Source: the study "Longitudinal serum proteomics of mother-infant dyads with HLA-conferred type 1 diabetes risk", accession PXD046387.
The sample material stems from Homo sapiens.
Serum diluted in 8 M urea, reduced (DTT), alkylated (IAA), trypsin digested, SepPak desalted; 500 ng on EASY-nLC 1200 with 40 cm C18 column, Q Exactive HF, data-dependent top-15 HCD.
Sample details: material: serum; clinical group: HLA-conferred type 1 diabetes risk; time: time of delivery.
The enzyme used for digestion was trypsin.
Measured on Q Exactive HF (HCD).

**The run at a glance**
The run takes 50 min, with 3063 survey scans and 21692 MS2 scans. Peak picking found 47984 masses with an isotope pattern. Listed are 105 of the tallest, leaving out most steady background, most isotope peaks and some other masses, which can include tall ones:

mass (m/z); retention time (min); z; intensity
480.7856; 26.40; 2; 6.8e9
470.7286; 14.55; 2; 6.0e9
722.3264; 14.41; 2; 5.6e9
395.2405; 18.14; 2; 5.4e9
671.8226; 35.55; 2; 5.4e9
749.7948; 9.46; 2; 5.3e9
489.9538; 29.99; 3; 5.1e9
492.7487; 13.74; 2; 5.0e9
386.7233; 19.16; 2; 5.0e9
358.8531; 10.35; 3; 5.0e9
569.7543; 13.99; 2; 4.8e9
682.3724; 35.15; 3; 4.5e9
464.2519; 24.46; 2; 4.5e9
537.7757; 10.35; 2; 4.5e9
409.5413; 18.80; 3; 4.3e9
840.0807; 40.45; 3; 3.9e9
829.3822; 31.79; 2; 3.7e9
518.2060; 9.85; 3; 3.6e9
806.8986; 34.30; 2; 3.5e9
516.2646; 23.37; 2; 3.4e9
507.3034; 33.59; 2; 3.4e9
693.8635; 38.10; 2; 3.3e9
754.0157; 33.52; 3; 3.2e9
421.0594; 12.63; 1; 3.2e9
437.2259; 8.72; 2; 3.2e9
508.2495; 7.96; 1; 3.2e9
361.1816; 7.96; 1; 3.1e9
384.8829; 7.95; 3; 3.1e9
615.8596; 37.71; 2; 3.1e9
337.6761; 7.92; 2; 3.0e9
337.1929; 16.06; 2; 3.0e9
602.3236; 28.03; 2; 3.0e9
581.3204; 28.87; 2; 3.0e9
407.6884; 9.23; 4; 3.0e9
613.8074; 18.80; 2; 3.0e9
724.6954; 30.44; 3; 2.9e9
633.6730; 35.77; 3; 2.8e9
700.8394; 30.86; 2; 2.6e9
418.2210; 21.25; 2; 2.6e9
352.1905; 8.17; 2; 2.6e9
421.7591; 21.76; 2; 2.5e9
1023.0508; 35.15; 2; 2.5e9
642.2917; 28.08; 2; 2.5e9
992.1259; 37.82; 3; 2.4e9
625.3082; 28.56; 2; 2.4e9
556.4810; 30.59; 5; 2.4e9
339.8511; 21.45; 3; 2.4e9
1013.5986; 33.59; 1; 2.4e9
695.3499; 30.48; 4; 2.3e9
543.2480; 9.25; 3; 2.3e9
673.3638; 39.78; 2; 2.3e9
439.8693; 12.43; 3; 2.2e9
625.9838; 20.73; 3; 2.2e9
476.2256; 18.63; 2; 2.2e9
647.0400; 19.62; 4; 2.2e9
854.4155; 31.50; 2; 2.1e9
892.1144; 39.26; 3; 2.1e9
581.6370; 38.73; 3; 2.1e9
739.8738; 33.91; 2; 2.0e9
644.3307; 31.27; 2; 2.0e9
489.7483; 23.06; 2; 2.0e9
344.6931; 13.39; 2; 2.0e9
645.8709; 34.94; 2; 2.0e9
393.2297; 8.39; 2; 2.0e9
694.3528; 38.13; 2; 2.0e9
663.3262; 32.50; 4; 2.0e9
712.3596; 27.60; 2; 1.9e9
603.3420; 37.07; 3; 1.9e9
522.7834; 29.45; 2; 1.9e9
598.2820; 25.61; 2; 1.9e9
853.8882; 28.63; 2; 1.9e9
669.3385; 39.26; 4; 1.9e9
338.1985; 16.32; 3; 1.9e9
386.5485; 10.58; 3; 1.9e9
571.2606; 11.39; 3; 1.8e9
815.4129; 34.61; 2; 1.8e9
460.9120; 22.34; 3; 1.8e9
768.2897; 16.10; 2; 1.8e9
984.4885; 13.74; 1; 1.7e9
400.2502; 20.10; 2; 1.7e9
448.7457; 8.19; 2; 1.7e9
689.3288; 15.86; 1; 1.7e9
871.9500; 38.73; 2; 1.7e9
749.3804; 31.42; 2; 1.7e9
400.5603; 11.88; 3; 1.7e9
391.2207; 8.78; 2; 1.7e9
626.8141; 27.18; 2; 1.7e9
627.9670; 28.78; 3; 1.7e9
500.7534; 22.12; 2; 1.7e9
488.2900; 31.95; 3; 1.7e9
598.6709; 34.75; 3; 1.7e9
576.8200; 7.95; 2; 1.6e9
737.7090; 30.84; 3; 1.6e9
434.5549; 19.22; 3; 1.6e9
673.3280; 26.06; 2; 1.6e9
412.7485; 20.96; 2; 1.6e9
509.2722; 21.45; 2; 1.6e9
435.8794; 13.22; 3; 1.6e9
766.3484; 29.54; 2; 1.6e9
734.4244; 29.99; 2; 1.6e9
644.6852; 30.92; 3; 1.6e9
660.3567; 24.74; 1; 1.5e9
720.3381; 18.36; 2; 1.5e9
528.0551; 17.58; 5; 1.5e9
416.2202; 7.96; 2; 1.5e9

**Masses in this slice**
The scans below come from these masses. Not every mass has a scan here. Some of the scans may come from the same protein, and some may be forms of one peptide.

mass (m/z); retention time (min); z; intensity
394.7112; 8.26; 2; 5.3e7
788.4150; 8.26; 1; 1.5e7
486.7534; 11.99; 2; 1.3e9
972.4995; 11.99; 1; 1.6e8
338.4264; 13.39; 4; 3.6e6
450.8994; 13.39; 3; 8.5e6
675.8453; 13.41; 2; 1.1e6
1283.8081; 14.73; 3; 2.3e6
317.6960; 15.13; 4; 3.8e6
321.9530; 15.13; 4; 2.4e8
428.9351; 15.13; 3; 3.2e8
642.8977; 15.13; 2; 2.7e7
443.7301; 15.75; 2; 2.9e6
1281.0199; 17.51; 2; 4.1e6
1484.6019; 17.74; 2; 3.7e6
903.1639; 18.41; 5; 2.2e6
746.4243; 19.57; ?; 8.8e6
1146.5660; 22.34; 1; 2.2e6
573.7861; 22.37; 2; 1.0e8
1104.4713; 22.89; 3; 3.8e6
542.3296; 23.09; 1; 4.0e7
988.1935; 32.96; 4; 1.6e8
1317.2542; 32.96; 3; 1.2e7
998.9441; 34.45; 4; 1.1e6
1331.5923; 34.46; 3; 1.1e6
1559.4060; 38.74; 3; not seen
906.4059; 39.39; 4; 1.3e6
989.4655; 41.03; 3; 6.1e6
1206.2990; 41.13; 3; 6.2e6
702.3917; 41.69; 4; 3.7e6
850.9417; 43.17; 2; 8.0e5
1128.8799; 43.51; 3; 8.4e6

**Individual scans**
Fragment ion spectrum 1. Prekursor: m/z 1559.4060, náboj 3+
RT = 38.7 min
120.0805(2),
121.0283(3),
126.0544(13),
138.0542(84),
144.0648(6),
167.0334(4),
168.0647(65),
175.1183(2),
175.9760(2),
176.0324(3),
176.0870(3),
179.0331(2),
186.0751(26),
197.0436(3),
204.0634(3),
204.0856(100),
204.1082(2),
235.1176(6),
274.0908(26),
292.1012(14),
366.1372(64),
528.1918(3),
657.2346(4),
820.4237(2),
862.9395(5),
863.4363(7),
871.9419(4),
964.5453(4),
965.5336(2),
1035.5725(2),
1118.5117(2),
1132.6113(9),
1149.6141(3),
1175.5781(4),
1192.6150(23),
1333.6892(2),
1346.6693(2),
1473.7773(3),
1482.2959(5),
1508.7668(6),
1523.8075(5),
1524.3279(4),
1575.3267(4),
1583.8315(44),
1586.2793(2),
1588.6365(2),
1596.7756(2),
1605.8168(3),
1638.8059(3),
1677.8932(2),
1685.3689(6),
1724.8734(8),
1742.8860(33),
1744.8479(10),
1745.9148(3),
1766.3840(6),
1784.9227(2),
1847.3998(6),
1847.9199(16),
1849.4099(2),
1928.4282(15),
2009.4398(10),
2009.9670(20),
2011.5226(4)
Fragment assignments: no assignments
Matches: none found

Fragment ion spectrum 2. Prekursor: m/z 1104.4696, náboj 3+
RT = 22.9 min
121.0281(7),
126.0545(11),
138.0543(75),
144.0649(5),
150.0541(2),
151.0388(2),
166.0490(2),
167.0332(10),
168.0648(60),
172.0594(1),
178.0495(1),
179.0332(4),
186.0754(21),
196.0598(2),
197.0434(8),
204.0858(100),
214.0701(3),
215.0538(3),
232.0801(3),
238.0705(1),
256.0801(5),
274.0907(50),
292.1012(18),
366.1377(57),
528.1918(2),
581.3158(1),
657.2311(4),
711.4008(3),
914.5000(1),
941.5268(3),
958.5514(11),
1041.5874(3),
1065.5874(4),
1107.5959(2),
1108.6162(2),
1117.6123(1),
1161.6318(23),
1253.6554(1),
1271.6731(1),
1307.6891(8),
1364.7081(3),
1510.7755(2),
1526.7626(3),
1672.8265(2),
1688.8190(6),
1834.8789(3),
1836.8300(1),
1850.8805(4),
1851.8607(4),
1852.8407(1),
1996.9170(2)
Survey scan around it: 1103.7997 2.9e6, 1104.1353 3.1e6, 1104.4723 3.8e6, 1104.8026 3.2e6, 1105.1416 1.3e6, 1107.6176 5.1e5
Fragment assignments: no assignments
Matches: no reliable match

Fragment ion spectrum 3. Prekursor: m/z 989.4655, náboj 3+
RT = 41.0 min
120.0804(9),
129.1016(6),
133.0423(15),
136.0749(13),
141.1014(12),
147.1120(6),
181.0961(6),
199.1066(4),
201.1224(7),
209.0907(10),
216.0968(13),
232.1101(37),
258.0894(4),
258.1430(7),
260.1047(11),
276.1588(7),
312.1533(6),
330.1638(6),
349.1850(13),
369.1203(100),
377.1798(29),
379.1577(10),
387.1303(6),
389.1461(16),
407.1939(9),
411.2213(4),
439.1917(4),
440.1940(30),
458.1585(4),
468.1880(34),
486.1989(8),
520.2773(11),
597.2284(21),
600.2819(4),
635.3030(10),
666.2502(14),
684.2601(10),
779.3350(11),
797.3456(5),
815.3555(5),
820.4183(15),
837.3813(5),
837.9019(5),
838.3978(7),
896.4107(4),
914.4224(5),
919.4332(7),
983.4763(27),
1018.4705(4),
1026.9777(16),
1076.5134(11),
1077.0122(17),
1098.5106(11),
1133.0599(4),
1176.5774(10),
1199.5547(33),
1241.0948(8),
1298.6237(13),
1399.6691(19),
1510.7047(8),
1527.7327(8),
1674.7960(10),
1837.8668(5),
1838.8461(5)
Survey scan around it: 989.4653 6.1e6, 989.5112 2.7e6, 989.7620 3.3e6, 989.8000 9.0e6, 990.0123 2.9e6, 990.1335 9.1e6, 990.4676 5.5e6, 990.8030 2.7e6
Fragment assignments:
- 369.1203: b3-H2O
- 232.1101: int C(+57.02)V-CO
- 468.1880: b4-H2O
- 1199.5547: y10
- 377.1798: int FQT
- 983.4763: y8
- 597.2284: b5-H2O
- 1399.6691: y12
- 1077.0122: y18 2+ isotope
- 1026.9777: y17 2+
- 389.1461: int C(+57.02)VE
- 133.0423: Imm-C(cam)
- 820.4183: y7
- 136.0749: Imm-Y
- 349.1850: int YGK
- 216.0968: int SQ
- 1298.6237: y11
- 520.2773: y4
- 1098.5106: y9
- 260.1047: int C(+57.02)V
- 1076.5134: y18 2+
- 1176.5774: y20 2+
- 635.3030: y5
- 1674.7960: y14
- 209.0907: b2-H2O
- 379.1577: int SQY
- 684.2601: b6-H2O
- 407.1939: y3
- 120.0804: Imm-F
- 486.1989: b4
- 1241.0948: y21 2+
- 1527.7327: y13
- 1510.7047: y13-NH3
- 258.1430: y2-H2O
- 919.4332: y15 2+
- 838.3978: y14 2+ isotope
- 201.1224: int SL
- 147.1120: y1
- 330.1638: int ESL
- 312.1533: int ESL-H2O
- 387.1303: b3
- 129.1016: y1-H2O
- 914.4224: b8
- 797.3456: b7-H2O
- 815.3555: b7
- 837.9019: y14 2+
- 1837.8668: y15
- 1018.4705: y17-NH3 2+
- 1133.0599: y19 2+
- 258.0894: int PC(+57.02)
- 896.4107: b8-H2O
- 199.1066: a2
- 600.2819: y10 2+
Matches: {"EPC(+57.02)VESLVSQYFQTVTDYGKDLMEK": 0.99}
Source protein: Apolipoprotein A-II (APOA2, P02652)

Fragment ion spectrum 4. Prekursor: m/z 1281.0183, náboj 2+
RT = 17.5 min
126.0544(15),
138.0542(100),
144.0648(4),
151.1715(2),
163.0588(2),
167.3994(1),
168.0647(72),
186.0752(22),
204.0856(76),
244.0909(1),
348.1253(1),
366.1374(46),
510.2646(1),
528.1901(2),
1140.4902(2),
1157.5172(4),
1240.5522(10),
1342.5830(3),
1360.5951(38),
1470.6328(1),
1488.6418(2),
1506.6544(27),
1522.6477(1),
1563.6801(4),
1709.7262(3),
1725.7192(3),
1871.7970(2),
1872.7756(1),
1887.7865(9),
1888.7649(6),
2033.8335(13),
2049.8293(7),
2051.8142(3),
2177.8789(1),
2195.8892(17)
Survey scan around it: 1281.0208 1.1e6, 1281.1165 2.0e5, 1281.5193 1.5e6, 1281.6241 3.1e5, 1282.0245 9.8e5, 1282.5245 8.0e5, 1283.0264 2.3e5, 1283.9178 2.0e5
Fragment assignments: no assignments
Matches: unidentified

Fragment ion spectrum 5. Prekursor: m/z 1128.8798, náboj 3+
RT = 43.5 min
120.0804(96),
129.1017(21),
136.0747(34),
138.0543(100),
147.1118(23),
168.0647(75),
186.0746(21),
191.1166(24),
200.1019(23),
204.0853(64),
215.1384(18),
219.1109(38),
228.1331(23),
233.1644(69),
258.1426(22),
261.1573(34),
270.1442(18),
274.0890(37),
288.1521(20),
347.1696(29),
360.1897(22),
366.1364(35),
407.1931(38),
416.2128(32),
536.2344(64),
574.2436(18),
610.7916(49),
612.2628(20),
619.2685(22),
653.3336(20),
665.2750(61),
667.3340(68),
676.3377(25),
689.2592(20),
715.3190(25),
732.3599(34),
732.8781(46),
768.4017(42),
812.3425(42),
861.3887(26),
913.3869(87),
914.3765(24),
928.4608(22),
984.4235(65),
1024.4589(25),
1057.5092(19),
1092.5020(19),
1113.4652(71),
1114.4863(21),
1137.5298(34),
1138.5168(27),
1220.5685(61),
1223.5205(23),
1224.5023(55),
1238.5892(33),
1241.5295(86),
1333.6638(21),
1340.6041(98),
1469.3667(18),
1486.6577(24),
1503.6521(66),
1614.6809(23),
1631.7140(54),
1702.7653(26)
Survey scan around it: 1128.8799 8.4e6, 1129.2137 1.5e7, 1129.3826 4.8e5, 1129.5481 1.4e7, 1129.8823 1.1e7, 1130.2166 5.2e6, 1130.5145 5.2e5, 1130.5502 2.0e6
Fragment assignments:
- 1340.6041: y11
- 120.0804: Imm-F
- 913.3869: y7
- 1241.5295: y10
- 1113.4652: y9
- 233.1644: a2
- 1503.6521: y12
- 984.4235: y8
- 536.2344: y4
- 1220.5685: b10-H2O
- 665.2750: y5
- 1224.5023: y10-NH3
- 1631.7140: y13
- 812.3425: y6
- 219.1109: int AF
- 407.1931: y3
- 261.1573: b2
- 732.3599: b6
- 136.0747: Imm-Y
- 1137.5298: b9
- 1238.5892: b10
- 347.1696: int FAQ
- 861.3887: b7
- 1702.7653: y14
- 715.3190: b6-NH3
- 1024.4589: b8
- 191.1166: int AF-CO
- 1614.6809: y13-NH3
- 228.1331: int NI
- 1223.5205: y10-H2O
- 200.1019: int AQ
- 147.1118: y1
- 258.1426: y2-H2O
- 619.2685: b5
- 1333.6638: b11-H2O
- 129.1017: y1-H2O
- 612.2628: y10-H2O 2+
- 215.1384: int IT
Matches: {"FIEDNIEYITIIAFAQYVQEATFEEMEK": 0.99}
Source protein: Afamin (AFM, P43652)

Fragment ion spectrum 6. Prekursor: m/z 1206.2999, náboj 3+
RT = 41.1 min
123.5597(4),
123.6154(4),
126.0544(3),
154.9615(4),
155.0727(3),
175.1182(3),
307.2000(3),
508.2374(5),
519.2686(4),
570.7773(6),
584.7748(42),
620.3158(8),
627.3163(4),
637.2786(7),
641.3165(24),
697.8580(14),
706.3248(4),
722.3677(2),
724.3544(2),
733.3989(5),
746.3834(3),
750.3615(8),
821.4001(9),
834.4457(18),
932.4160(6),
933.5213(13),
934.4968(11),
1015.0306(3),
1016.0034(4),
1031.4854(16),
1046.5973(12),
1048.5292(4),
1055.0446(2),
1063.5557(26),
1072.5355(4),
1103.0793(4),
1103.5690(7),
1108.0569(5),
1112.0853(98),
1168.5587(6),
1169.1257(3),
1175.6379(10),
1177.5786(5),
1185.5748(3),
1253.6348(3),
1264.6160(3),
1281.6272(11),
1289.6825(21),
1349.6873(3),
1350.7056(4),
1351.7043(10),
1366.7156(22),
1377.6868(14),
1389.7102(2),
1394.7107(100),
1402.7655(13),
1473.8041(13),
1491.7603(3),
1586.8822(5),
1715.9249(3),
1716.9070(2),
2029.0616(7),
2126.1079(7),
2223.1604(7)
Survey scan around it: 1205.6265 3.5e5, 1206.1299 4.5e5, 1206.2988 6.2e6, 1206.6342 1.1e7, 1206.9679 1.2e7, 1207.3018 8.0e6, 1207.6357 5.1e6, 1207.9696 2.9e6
Fragment assignments:
- 1394.7107: b12
- 1112.0853: y20 2+
- 584.7748: b10 2+
- 1063.5557: y19 2+
- 641.3165: b11 2+
- 1366.7156: a12
- 1289.6825: y11
- 834.4457: y7
- 1031.4854: b9
- 697.8580: b12 2+
- 1377.6868: b12-NH3
- 1402.7655: y12
- 1473.8041: y13
- 933.5213: y8
- 1046.5973: y9
- 1281.6272: b11
- 1175.6379: y10
- 620.3158: y5
- 1103.5690: y20-NH3 2+
- 637.2786: int PPPSEE
- 2223.1604: y20
- 2126.1079: y19
- 2029.0616: y18
- 932.4160: b8
- 1586.8822: y14
- 733.3989: y6
- 1108.0569: b20 2+
- 508.2374: int PPPSE
- 1103.0793: y20-H2O 2+
- 1016.0034: b18 2+
- 706.3248: b6
- 1072.5355: b19 2+
- 519.2686: y4
- 1491.7603: b13
- 1715.9249: y15
- 1253.6348: a11
- 746.3834: b13 2+
- 175.1182: y1
- 1015.0306: y18 2+
- 1055.0446: y19-NH3 2+
Matches: {"(+43.01)-SGNTFRPEVHLLPPPSEELALNELVTLTC(+57.02)LAR": 0.60}
Source protein: Immunoglobulin alpha-2 heavy chain (P0DOX2) (or a close relative), if the peptide is right

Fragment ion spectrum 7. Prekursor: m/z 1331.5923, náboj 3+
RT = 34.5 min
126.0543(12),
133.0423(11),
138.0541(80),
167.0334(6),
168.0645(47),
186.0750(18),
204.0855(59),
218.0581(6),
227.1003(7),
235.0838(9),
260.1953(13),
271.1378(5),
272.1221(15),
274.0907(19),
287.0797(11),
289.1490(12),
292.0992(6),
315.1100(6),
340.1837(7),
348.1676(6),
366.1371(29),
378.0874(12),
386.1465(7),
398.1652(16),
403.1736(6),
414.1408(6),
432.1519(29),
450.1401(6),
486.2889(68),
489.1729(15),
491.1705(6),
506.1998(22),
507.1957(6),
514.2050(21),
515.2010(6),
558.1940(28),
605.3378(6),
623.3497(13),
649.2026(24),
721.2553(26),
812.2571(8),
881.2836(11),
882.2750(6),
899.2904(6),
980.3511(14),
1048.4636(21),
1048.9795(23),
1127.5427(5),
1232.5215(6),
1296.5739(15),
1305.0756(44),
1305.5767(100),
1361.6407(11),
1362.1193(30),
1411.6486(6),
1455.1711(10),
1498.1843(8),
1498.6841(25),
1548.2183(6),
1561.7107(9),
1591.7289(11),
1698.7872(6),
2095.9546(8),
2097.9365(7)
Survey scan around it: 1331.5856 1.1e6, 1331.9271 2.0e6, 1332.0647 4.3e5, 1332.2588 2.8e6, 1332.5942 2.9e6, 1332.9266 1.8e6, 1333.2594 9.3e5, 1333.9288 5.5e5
Fragment assignments:
- 1305.5767: y23 2+ isotope
- 486.2889: y4
- 1305.0756: y23 2+
- 432.1519: b3
- 1498.6841: y27 2+ isotope
- 649.2026: b5
- 514.2050: int PGC(+57.02)AQ
- 489.1729: b4
- 272.1221: b2
- 1296.5739: y23-NH3 2+
- 980.3511: b8-H2O
- 623.3497: y5
- 260.1953: y2
- 378.0874: int C(+57.02)GC(+57.02)
- 133.0423: Imm-C(cam)
- 881.2836: b7-H2O
- 1561.7107: y14
- 2095.9546: y18
- 1498.1843: y27 2+
- 812.2571: b6
- 386.1465: int PGC(+57.02)A
- 340.1837: int PEL
- 1698.7872: y15
- 605.3378: y5-H2O
- 315.1100: int PGC(+57.02)
- 414.1408: b3-H2O
- 899.2904: b7
- 491.1705: int LC(+57.02)GC(+57.02)
- 1127.5427: y10
Matches: {"(+43.01)-DLC(+57.02)GC(+57.02)YSVSSVLPGC(+57.02)AQPWNHGETFTC(+57.02)TAAHPELK": 0.35}
Source protein: Immunoglobulin alpha-2 heavy chain (P0DOX2) (or a close relative), if the peptide is right

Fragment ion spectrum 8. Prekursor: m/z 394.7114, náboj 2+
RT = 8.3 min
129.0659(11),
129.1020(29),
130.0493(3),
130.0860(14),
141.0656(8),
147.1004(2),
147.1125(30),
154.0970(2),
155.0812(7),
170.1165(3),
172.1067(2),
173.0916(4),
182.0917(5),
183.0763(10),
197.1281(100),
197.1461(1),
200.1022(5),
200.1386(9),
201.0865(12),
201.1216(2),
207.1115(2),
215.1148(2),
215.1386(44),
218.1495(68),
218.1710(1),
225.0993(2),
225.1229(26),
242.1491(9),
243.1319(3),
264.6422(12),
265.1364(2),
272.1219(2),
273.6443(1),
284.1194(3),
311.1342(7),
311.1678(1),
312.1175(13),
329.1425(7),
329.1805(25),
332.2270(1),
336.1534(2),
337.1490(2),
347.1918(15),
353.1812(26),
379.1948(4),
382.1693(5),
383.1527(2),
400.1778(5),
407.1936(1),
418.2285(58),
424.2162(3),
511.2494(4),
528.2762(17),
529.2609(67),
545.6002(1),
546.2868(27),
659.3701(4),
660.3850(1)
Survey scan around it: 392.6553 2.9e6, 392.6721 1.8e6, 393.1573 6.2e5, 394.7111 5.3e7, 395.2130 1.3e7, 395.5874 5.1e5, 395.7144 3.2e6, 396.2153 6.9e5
Fragment assignments:
- 218.1495: y2
- 529.2609: y5-NH3
- 418.2285: y4
- 215.1386: a2
- 147.1125: y1
- 129.1020: y1-H2O
- 546.2868: y5
- 353.1812: b3-H2O
- 225.1229: b2-H2O
- 329.1805: y3-H2O
- 528.2762: y5-H2O
- 347.1918: y3
- 130.0860: y1-NH3
- 264.6422: y5-H2O 2+
- 201.0865: int AE
- 183.0763: int AE-H2O
- 200.1386: y2-H2O
- 242.1491: int LQ
- 311.1342: int QAE-H2O
- 329.1425: int QAE
- 200.1022: int QA
- 173.0916: int AE-CO
- 659.3701: y6
- 424.2162: b4-H2O
- 243.1319: b2
- 265.1364: y5-NH3 2+
- 272.1219: int AEA
- 172.1067: int QA-CO
- 201.1216: y2-NH3
- 273.6443: y5 2+
Matches: {"ELQAEAK": 0.99}
Source protein: Apolipoprotein A-II (APOA2, P02652)

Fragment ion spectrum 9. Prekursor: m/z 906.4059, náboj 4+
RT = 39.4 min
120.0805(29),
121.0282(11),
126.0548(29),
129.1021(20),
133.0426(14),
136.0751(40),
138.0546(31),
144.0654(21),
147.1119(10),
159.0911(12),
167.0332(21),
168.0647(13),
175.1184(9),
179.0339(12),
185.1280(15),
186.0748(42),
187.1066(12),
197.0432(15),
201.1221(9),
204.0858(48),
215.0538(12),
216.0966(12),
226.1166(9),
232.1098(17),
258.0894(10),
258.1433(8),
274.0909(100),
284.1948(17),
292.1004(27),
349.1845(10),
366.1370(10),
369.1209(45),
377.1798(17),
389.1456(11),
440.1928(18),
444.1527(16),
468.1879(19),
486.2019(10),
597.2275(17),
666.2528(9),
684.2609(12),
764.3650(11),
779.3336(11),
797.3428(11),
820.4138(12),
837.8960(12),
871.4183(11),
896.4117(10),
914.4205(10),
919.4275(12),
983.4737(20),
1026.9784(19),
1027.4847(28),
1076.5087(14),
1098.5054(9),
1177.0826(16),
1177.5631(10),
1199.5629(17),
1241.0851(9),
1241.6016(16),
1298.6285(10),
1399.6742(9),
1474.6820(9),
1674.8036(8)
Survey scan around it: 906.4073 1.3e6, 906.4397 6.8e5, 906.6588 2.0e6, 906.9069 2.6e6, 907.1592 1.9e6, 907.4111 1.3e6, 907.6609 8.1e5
Fragment assignments: no assignments
Matches: unassigned

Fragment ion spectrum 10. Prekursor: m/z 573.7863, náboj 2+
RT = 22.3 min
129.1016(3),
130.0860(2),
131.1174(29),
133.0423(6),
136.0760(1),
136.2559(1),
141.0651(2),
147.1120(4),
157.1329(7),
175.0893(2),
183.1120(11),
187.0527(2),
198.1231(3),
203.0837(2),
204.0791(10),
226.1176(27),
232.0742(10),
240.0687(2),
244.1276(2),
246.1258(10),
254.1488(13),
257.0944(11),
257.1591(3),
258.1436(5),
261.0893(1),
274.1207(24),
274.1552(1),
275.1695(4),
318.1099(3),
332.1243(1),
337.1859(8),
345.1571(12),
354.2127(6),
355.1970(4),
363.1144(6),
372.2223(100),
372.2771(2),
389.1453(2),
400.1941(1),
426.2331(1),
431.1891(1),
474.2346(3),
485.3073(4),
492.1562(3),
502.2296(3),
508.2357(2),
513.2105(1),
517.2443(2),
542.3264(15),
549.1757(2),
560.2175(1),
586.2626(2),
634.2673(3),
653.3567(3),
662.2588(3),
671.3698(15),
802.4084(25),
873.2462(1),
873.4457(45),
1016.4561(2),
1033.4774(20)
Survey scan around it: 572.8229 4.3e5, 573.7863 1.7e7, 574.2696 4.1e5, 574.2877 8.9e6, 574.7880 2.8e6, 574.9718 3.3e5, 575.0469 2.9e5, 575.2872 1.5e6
Fragment assignments:
- 372.2223: y3
- 873.4457: y8
- 226.1176: int PQ
- 802.4084: y7
- 274.1207: b2
- 1033.4774: y9
- 542.3264: y5
- 671.3698: y6
- 345.1571: b3
- 232.0742: int C(+57.02)A
- 246.1258: a2
- 204.0791: int C(+57.02)A-CO
- 363.1144: int C(+57.02)AM
- 354.2127: y3-H2O
- 133.0423: Imm-C(cam)
- 258.1436: y2-NH3
- 275.1695: y2
- 147.1120: y1
- 355.1970: y3-NH3
- 485.3073: y4
- 653.3567: y6-H2O
- 662.2588: b6
- 257.1591: y2-H2O
- 634.2673: a6
- 492.1562: int C(+57.02)AME
- 318.1099: int MEG
- 198.1231: int PQ-CO
- 129.1016: y1-H2O
- 203.0837: int AM
- 508.2357: y9-H2O 2+
- 130.0860: y1-NH3
- 389.1453: int AMEG
- 175.0893: int AM-CO
- 517.2443: y9 2+
- 1016.4561: y9-NH3
- 261.0893: int ME
- 332.1243: int AME
Matches: {"IC(+57.02)AMEGLPQK": 0.99}
Source protein: Afamin (AFM, P43652)

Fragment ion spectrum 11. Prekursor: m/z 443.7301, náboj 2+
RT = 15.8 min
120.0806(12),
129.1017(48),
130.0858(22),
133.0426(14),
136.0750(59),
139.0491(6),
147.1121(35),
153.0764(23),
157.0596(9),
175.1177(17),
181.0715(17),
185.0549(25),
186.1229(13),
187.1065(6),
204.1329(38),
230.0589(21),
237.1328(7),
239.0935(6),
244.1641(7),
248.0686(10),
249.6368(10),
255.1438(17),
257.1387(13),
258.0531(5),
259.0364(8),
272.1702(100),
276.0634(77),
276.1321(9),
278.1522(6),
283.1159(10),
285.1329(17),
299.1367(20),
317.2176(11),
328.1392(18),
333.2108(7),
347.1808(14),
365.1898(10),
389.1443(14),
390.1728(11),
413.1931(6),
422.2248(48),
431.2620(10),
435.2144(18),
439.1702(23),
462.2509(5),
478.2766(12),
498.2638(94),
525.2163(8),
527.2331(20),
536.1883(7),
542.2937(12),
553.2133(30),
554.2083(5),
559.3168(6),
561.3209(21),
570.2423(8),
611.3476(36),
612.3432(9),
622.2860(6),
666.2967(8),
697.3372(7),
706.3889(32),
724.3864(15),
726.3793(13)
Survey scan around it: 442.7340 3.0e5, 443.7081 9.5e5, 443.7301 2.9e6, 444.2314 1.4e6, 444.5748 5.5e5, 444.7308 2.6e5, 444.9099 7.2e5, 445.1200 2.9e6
Fragment assignments:
- 129.1017: y1-H2O
- 204.1329: y2
- 147.1121: y1
- 706.3889: y6
- 553.2133: b4-NH3
- 153.0764: a1
- 439.1702: b3-NH3
- 130.0858: y1-NH3
- 328.1392: b2
- 435.2144: precursor-NH3 2+
- 181.0715: b1
- 186.1229: y2-H2O
- 120.0806: Imm-F
- 542.2937: y5-NH3
- 317.2176: y3
- 431.2620: y4
- 666.2967: b5-NH3
- 570.2423: b4
- 559.3168: y5
- 187.1065: y2-NH3
Matches: {"(+43.01)-HFQNLGK": 0.90}
Source protein: Afamin (AFM, P43652)

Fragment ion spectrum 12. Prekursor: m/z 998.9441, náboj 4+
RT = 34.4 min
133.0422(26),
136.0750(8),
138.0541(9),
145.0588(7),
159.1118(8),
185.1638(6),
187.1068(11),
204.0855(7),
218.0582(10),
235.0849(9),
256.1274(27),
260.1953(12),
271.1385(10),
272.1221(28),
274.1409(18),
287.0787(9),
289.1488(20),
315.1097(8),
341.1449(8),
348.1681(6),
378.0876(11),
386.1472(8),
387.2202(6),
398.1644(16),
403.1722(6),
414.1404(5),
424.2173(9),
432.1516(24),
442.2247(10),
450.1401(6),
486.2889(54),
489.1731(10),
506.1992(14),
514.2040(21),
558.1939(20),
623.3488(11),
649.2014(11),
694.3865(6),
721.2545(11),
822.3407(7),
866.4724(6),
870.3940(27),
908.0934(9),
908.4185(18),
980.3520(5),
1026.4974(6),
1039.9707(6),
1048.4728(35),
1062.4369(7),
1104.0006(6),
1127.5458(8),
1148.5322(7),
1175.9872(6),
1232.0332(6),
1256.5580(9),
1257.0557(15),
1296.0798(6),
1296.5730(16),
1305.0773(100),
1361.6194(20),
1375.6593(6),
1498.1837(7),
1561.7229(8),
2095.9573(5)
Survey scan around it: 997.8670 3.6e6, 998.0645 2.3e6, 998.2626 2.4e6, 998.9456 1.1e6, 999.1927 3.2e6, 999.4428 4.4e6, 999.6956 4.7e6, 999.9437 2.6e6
Fragment assignments:
- 1305.0773: y23 2+
- 486.2889: y4
- 1048.4728: y18 2+
- 272.1221: b2
- 870.3940: y23 3+
- 133.0422: Imm-C(cam)
- 432.1516: b3
- 514.2040: int PGC(+57.02)AQ
- 1361.6194: y24 2+
- 1296.5730: y23-NH3 2+
- 1257.0557: y22 2+ isotope
- 260.1953: y2
- 378.0876: int C(+57.02)GC(+57.02)
- 649.2014: b5
- 187.1068: int SV
- 623.3488: y5
- 218.0582: int C(+57.02)G
- 489.1731: b4
- 1256.5580: y22 2+
- 136.0750: Imm-Y
- 1127.5458: y10
- 315.1097: int PGC(+57.02)
- 386.1472: int PGC(+57.02)A
- 1561.7229: y14
- 159.1118: int SV-CO
- 1498.1837: y27 2+
- 1026.4974: y9
- 694.3865: y6
- 387.2202: int SSVL
- 1296.0798: y23-H2O 2+
- 1104.0006: y19-NH3 2+
- 1039.9707: y18-NH3 2+
- 866.4724: y8
- 1375.6593: y12
- 2095.9573: y18
- 980.3520: b8-H2O
- 414.1404: b3-H2O
Matches: {"(+43.01)-DLC(+57.02)GC(+57.02)YSVSSVLPGC(+57.02)AQPWNHGETFTC(+57.02)TAAHPELK": 0.85}
Source protein: Immunoglobulin alpha-2 heavy chain (P0DOX2) (or a close relative)

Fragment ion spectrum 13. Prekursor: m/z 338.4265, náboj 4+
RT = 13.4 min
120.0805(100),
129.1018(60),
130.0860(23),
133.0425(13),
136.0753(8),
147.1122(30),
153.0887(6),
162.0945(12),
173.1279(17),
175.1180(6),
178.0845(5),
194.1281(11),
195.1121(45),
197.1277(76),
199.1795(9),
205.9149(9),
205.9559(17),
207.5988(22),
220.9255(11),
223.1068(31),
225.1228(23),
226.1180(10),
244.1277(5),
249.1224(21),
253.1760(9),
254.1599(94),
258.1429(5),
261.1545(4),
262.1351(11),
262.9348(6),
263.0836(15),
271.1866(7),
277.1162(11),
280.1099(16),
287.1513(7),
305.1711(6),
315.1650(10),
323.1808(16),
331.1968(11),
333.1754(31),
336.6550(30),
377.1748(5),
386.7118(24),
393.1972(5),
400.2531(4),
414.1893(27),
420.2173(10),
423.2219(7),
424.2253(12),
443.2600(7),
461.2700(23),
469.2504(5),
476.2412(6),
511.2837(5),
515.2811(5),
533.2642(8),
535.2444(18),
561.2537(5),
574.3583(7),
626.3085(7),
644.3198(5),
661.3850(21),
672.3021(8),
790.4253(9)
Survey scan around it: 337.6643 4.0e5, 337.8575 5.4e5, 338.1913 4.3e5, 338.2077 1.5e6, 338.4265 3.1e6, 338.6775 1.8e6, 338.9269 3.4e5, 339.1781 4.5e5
Fragment assignments:
- 120.0805: Imm-F
- 254.1599: b2
- 129.1018: y1-H2O
- 333.1754: y3
- 147.1122: y1
- 414.1893: b3
- 386.7118: y7-H2O 2+
- 461.2700: y4
- 130.0860: y1-NH3
- 207.5988: b3 2+
- 661.3850: y6
- 249.1224: int FE-CO
- 133.0425: Imm-C(cam)
- 262.1351: y2
- 331.1968: y6 2+
- 277.1162: int FE
- 315.1650: y3-H2O
- 790.4253: y7
- 533.2642: a4
- 574.3583: y5
- 443.2600: y4-H2O
- 561.2537: b4
- 244.1277: y2-H2O
- 469.2504: y8 2+
- 400.2531: int SLKA
Matches: {"RPC(+57.02)FESLKADK": 0.99}
Source protein: Afamin (AFM, P43652)

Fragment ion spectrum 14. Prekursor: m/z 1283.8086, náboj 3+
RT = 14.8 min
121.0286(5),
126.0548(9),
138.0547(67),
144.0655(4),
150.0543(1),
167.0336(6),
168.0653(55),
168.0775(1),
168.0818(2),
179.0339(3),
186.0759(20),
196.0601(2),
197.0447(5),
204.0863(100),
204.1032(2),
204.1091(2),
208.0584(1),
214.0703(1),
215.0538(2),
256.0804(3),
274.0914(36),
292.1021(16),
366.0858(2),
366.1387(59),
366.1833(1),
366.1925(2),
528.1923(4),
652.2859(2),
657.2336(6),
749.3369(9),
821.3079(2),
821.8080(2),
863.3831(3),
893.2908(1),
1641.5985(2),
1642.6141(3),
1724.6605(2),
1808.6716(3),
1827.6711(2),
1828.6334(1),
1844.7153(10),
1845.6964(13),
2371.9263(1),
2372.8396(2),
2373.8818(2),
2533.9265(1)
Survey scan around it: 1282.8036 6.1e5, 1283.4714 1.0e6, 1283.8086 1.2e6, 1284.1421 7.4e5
Fragment assignments:
- 204.0863: HexNAc
- 138.0547: HexNAc fragment
- 366.1387: HexHexNAc
- 168.0653: HexNAc-2H2O
- 274.0914: NeuAc-H2O
- 186.0759: HexNAc-H2O
- 292.1021: NeuAc
- 1844.7153: Y1
- 749.3369: y6
- 657.2336: HexHexNAcNeuAc
- 144.0655: HexNAc fragment
- 528.1923: Hex2HexNAc
- 1642.6141: Y0 isotope
- 863.3831: y7
- 821.8080: Y0 2+ isotope
- 1641.5985: Y0
- 652.2859: y5
- 821.3079: Y0 2+
- 2371.9263: Y4
- 893.2908: b7
- 2533.9265: Y5
Matches: {"NC(+57.02)C(+57.02)NTENPPGC(+57.02)YR plus an N-glycan near 2206 Da; its composition is open, taking the precursor as the M+2 isotope peak": 0.90}
Source protein: Afamin (AFM, P43652)

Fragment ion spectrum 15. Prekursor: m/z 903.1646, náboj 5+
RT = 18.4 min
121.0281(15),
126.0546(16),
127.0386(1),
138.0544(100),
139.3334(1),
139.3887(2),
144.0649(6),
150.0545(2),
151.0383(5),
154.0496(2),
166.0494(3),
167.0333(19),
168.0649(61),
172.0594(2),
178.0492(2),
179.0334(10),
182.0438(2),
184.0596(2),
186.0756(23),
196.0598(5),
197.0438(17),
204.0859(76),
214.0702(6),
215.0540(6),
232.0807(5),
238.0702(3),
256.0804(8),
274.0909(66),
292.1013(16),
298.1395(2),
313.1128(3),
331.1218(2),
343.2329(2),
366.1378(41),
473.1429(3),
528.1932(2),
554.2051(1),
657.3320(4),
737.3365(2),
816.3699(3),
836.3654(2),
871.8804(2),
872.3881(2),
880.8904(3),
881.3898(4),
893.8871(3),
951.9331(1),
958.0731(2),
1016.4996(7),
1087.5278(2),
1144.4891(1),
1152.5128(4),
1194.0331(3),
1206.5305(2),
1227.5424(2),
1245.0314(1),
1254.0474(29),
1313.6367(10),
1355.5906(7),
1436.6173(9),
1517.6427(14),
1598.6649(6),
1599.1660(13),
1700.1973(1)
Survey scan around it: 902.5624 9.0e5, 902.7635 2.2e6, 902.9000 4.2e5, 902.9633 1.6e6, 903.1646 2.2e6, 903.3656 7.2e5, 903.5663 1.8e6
Fragment assignments: no assignments
Matches: none found

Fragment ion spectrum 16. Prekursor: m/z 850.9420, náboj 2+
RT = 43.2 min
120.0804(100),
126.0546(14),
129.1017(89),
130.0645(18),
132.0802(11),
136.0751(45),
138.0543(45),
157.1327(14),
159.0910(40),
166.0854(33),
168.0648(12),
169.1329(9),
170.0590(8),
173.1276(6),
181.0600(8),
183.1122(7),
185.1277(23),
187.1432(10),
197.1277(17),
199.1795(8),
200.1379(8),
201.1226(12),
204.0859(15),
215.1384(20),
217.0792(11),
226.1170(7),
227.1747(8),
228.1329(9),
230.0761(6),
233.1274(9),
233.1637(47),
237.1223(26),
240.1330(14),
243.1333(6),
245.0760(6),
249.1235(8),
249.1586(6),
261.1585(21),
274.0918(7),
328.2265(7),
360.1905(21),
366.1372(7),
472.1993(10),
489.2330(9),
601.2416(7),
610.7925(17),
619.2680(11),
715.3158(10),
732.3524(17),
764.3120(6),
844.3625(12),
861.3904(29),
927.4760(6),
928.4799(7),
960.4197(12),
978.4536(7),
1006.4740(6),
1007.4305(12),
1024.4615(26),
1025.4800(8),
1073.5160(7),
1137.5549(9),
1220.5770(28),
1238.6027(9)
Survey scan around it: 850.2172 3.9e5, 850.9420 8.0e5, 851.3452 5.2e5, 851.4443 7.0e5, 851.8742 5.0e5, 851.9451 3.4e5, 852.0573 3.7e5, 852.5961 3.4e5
Compared with scan 5, this peptide measures about 1683.75 Da lighter. Shared peaks include that scan's b2, b5, b6, b7, b8, b9 and b10.
Fragment assignments:
- 120.0804: Imm-F
- 233.1637: a2
- 136.0751: Imm-Y
- 166.0854: y1
- 861.3904: b7
- 1220.5770: b10-H2O
- 1024.4615: b8
- 237.1223: y2
- 185.1277: int IA
- 261.1585: b2
- 215.1384: int IT
- 732.3524: b6
- 197.1277: int IT-H2O
- 157.1327: int IA-CO
- 1007.4305: b8-NH3
- 844.3625: b7-NH3
- 619.2680: b5
- 217.0792: int ED-CO
- 187.1432: int IT-CO
- 715.3158: b6-NH3
- 472.1993: int IEDN
- 1137.5549: b9
- 228.1329: int NI
- 1238.6027: b10
- 200.1379: int NI-CO
- 199.1795: int II-CO
- 227.1747: int II
- 230.0761: int DN
- 243.1333: int IE
- 245.0760: int ED
Matches: {"FIEDNIEYITIIAF": 0.99}
Source protein: Afamin (AFM, P43652)

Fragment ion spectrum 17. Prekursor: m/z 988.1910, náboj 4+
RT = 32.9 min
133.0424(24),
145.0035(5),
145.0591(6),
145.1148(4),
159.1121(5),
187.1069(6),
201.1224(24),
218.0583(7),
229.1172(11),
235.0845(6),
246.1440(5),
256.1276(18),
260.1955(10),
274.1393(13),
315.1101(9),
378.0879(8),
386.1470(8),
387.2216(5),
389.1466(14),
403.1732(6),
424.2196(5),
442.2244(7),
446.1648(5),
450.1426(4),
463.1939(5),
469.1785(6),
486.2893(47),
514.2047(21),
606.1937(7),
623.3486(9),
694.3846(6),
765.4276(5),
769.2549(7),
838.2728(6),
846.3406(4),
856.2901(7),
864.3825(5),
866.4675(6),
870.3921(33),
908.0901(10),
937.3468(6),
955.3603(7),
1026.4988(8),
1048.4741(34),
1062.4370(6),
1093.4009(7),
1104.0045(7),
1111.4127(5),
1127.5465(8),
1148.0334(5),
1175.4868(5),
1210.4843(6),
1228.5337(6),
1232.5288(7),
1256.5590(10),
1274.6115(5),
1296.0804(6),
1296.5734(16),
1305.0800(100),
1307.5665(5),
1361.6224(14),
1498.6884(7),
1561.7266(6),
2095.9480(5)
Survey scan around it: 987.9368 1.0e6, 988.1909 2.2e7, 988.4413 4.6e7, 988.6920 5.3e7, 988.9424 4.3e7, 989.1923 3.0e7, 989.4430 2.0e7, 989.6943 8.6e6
Compared with scan 12, this peptide measures about 43.01 Da lighter. Recurring here: that scan's y10, y14, y18, y18 2+, y22 2+, y23 2+, y23 3+ and y24 2+. Moved by the same mass: that scan's b2 to 229.1172, b3 to 389.1466, b4 to 446.1648, b5 to 606.1937.
Fragment assignments:
- 1305.0800: y23 2+
- 486.2893: y4
- 1048.4741: y18 2+
- 870.3921: y23 3+
- 133.0424: Imm-C(cam)
- 201.1224: a2
- 514.2047: int PGC(+57.02)AQ
- 256.1276: int SVS-H2O
- 1296.5734: y23-NH3 2+
- 1361.6224: y24 2+
- 389.1466: b3
- 274.1393: int SVS
- 229.1172: b2
- 1256.5590: y22 2+
- 260.1955: y2
- 908.0901: y24 3+
- 623.3486: y5
- 315.1101: int PGC(+57.02)
- 378.0879: int C(+57.02)GC(+57.02)
- 386.1470: int PGC(+57.02)A
- 1127.5465: y10
- 1026.4988: y9
- 769.2549: b6
- 218.0583: int C(+57.02)G
- 955.3603: b8
- 856.2901: b7
- 606.1937: b5
- 1104.0045: y19-NH3 2+
- 187.1069: int SV
- 694.3846: y6
- 937.3468: b8-H2O
- 1296.0804: y23-H2O 2+
- 1561.7266: y14
- 866.4675: y8
- 1210.4843: b11-H2O
- 387.2216: int SSVL
- 1111.4127: b10-H2O
- 159.1121: int SV-CO
- 1274.6115: y11
- 1148.0334: y20 2+
- 765.4276: y7
- 446.1648: b4
- 2095.9480: y18
Matches: {"DLC(+57.02)GC(+57.02)YSVSSVLPGC(+57.02)AQPWNHGETFTC(+57.02)TAAHPELK": 0.99}
Source protein: Immunoglobulin alpha-2 heavy chain (P0DOX2) (or a close relative)

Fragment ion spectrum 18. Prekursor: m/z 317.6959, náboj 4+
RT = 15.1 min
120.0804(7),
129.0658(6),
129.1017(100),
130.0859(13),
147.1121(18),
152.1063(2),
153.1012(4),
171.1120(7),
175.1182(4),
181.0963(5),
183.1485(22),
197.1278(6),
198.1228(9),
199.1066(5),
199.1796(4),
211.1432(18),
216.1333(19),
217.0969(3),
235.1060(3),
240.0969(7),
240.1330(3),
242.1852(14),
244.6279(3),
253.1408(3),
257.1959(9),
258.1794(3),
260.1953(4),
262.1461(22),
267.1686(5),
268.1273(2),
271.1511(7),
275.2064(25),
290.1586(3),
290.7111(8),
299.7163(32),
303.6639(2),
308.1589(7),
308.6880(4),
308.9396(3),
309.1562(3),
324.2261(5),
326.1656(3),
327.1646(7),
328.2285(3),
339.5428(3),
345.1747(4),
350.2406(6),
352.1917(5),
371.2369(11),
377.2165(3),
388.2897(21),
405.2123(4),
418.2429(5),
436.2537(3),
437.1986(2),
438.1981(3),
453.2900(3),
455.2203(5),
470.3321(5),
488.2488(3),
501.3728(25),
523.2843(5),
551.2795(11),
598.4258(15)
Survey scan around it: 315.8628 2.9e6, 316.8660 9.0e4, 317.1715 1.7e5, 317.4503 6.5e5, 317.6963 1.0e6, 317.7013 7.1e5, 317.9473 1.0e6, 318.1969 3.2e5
Fragment assignments:
- 129.1017: y1-H2O
- 299.7163: y5 2+
- 275.2064: y2
- 501.3728: y4
- 388.2897: y3
- 216.1333: b2
- 147.1121: y1
- 598.4258: y5
- 130.0859: y1-NH3
- 551.2795: b5-H2O
- 198.1228: b2-H2O
- 257.1959: y2-H2O
- 327.1646: b3-H2O
- 350.2406: y6 2+
- 324.2261: int PLI
- 199.1066: b2-NH3
- 345.1747: b3
- 258.1794: y2-NH3
- 453.2900: y8-H2O 2+
- 438.1981: b4-H2O
Matches: {"SKEQ(-17.03)LTPLIKK": 0.75}
Source protein: Apolipoprotein A-II (APOA2, P02652), if the peptide is right

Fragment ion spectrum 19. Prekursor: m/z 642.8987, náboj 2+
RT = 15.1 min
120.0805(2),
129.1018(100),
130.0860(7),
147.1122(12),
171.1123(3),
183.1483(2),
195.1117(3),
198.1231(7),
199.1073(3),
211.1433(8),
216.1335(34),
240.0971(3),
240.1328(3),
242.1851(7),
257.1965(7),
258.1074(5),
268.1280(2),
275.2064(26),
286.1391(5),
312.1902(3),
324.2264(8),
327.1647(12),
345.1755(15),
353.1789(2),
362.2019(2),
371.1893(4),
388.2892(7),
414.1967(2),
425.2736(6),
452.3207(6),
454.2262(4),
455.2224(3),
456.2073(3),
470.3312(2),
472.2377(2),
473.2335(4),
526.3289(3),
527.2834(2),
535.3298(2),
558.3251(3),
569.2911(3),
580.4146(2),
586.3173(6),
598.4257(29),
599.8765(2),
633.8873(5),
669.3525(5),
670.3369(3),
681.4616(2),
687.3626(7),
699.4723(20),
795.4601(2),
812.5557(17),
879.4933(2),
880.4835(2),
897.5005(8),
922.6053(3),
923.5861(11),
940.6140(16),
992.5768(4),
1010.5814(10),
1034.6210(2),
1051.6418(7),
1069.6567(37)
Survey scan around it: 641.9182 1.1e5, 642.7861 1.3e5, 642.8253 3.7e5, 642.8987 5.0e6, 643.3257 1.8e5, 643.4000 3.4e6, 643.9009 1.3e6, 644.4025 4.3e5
Fragment assignments:
- 129.1018: y1-H2O
- 1069.6567: y9
- 216.1335: b2
- 598.4257: y5
- 275.2064: y2
- 699.4723: y6
- 812.5557: y7
- 940.6140: y8
- 345.1755: b3
- 147.1122: y1
- 327.1647: b3-H2O
- 923.5861: y8-NH3
- 1010.5814: b9
- 897.5005: b8
- 211.1433: int PL
- 324.2264: int PLI
- 1051.6418: y9-H2O
- 198.1231: b2-H2O
- 687.3626: b6
- 242.1851: int IK
- 388.2892: y3
- 130.0860: y1-NH3
- 257.1965: y2-H2O
- 452.3207: int PLIK
- 425.2736: int LTPL
- 586.3173: b5
- 633.8873: precursor-H2O 2+
- 258.1074: int EQ
- 669.3525: b6-H2O
- 992.5768: b9-H2O
- 473.2335: b4
- 371.1893: int EQL
- 199.1073: b2-NH3
- 312.1902: int LTP
- 526.3289: y9-H2O 2+
- 670.3369: b6-NH3
- 456.2073: b4-NH3
- 558.3251: a5
- 922.6053: y8-H2O
- 569.2911: b5-NH3
- 240.0971: int EQ-H2O
- 455.2224: b4-H2O
- 353.1789: int EQL-H2O
- 879.4933: b8-H2O
- 183.1483: int PL-CO
- 472.2377: int EQLT
- 535.3298: y9 2+
- 681.4616: y6-H2O
Matches: {"SKEQLTPLIKK": 0.99}
Source protein: Apolipoprotein A-II (APOA2, P02652)

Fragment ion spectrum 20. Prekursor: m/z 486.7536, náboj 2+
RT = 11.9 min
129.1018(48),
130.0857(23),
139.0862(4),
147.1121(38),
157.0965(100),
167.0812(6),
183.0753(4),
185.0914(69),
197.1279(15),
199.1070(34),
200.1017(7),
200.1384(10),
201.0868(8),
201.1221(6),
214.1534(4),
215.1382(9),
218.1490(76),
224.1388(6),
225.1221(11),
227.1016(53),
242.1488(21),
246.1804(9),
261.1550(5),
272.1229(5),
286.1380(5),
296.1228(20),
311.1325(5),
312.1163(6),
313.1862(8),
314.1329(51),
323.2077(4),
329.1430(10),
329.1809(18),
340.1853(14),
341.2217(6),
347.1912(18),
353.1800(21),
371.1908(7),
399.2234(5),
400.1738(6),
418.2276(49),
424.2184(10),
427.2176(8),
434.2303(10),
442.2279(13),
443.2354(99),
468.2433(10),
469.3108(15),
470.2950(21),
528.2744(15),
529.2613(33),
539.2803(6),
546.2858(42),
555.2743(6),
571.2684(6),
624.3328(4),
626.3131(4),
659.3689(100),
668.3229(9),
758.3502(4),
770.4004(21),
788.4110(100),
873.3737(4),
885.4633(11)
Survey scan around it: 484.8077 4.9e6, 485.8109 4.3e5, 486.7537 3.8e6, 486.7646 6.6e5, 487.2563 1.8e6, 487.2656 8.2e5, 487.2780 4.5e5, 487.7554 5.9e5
Compared with scan 8, the neutral mass is about 184.08 Da heavier. Recurring here: that scan's y1, y2, y3, y4, y5 and y6. Moved by the same mass: scan 8's b2 to 427.2176 (b4 here).
Fragment assignments:
- 659.3689: y6
- 157.0965: a2
- 788.4110: y7
- 443.2354: y8 2+
- 218.1490: y2
- 185.0914: b2
- 227.1016: int PE
- 314.1329: b3
- 418.2276: y4
- 129.1018: y1-H2O
- 546.2858: y5
- 147.1121: y1
- 199.1070: int PE-CO
- 529.2613: y5-NH3
- 130.0857: y1-NH3
- 242.1488: int LQ
- 353.1800: int ELQ-H2O
- 770.4004: y7-H2O
- 296.1228: b3-H2O
- 347.1912: y3
- 329.1809: y3-H2O
- 528.2744: y5-H2O
- 340.1853: int PEL
- 442.2279: int ELQA
- 885.4633: y8
- 200.1384: y2-H2O
- 329.1430: int QAE
- 468.2433: int PELQ
- 434.2303: y8-H2O 2+
- 668.3229: int PELQAE
- 201.0868: int AE
- 427.2176: b4
- 313.1862: int LQA
- 200.1017: int QA
- 371.1908: int ELQ
- 167.0812: b2-H2O
- 539.2803: int PELQA
- 201.1221: y2-NH3
- 555.2743: b5
- 399.2234: a4
- 272.1229: int AEA
- 286.1380: a3
- 311.1325: int QAE-H2O
- 183.0753: int AE-H2O
- 214.1534: int LQ-CO
- 626.3131: b6
Matches: {"SPELQAEAK": 0.99}
Source protein: Apolipoprotein A-II (APOA2, P02652)

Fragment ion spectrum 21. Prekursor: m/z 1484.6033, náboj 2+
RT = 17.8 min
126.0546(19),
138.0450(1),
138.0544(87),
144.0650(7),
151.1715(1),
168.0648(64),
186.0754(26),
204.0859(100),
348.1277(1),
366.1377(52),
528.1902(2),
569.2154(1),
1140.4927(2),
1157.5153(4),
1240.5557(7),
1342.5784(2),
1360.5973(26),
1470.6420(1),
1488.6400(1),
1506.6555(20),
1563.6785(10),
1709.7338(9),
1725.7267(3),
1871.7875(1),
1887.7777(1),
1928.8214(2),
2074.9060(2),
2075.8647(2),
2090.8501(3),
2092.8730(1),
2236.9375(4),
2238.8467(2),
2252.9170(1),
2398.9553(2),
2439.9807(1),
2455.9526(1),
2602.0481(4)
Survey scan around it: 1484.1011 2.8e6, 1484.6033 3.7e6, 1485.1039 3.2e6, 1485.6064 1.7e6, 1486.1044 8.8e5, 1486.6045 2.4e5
Fragment assignments: no assignments
Matches: no reliable match

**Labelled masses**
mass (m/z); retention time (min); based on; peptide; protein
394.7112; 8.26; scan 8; ELQAEAK; APOA2
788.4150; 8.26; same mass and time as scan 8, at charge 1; ELQAEAK; APOA2
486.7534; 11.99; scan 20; SPELQAEAK; APOA2
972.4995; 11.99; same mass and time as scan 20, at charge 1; SPELQAEAK; APOA2
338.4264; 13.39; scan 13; RPC(+57.02)FESLKADK; AFM
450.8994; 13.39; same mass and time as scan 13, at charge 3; RPC(+57.02)FESLKADK; AFM
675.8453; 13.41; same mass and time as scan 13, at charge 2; RPC(+57.02)FESLKADK; AFM
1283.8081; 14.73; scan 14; NC(+57.02)C(+57.02)NTENPPGC(+57.02)YR, glycosylated (about 2206 Da of glycan, composition uncertain), taking the precursor as the M+2 isotope peak; AFM
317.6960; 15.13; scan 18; SKEQ(-17.03)LTPLIKK (uncertain); APOA2, if the peptide is right
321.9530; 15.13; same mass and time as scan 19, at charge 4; SKEQLTPLIKK; APOA2
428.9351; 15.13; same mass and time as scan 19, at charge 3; SKEQLTPLIKK; APOA2
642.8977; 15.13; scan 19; SKEQLTPLIKK; APOA2
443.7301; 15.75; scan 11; (+43.01)-HFQNLGK; AFM
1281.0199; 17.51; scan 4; not assigned; -
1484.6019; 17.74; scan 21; not assigned; -
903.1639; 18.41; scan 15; not assigned; -
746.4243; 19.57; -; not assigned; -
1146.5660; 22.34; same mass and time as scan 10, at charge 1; IC(+57.02)AMEGLPQK; AFM
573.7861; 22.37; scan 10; IC(+57.02)AMEGLPQK; AFM
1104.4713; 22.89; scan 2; not assigned; -
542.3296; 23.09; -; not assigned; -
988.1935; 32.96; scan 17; DLC(+57.02)GC(+57.02)YSVSSVLPGC(+57.02)AQPWNHGETFTC(+57.02)TAAHPELK; Immunoglobulin alpha-2 heavy chain (P0DOX2) (or a close relative)
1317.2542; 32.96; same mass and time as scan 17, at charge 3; DLC(+57.02)GC(+57.02)YSVSSVLPGC(+57.02)AQPWNHGETFTC(+57.02)TAAHPELK; Immunoglobulin alpha-2 heavy chain (P0DOX2) (or a close relative)
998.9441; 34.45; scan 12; (+43.01)-DLC(+57.02)GC(+57.02)YSVSSVLPGC(+57.02)AQPWNHGETFTC(+57.02)TAAHPELK; Immunoglobulin alpha-2 heavy chain (P0DOX2) (or a close relative)
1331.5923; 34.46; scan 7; (+43.01)-DLC(+57.02)GC(+57.02)YSVSSVLPGC(+57.02)AQPWNHGETFTC(+57.02)TAAHPELK (only a guess); Immunoglobulin alpha-2 heavy chain (P0DOX2) (or a close relative), if the peptide is right
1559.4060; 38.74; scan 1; not assigned; -
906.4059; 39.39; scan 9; not assigned; -
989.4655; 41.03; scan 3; EPC(+57.02)VESLVSQYFQTVTDYGKDLMEK; APOA2
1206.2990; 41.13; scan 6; (+43.01)-SGNTFRPEVHLLPPPSEELALNELVTLTC(+57.02)LAR (uncertain); Immunoglobulin alpha-2 heavy chain (P0DOX2) (or a close relative), if the peptide is right
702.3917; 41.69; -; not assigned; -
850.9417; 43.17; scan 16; FIEDNIEYITIIAF; AFM
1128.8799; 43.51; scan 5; FIEDNIEYITIIAFAQYVQEATFEEMEK; AFM

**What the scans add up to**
- Scans 3, 8, 19 and 20: 4 peptides of Apolipoprotein A-II (APOA2, P02652). These scans cover residues 27-51, 54-62 and 68-78 of its 100 residues. Scan 18 may belong here too.
- Scans 5, 10, 11, 13, 14 and 16: 6 peptides of Afamin (AFM, P43652). These scans cover residues 38-65, 98-107, 383-395, 418-424 and 507-517 of its 599 residues.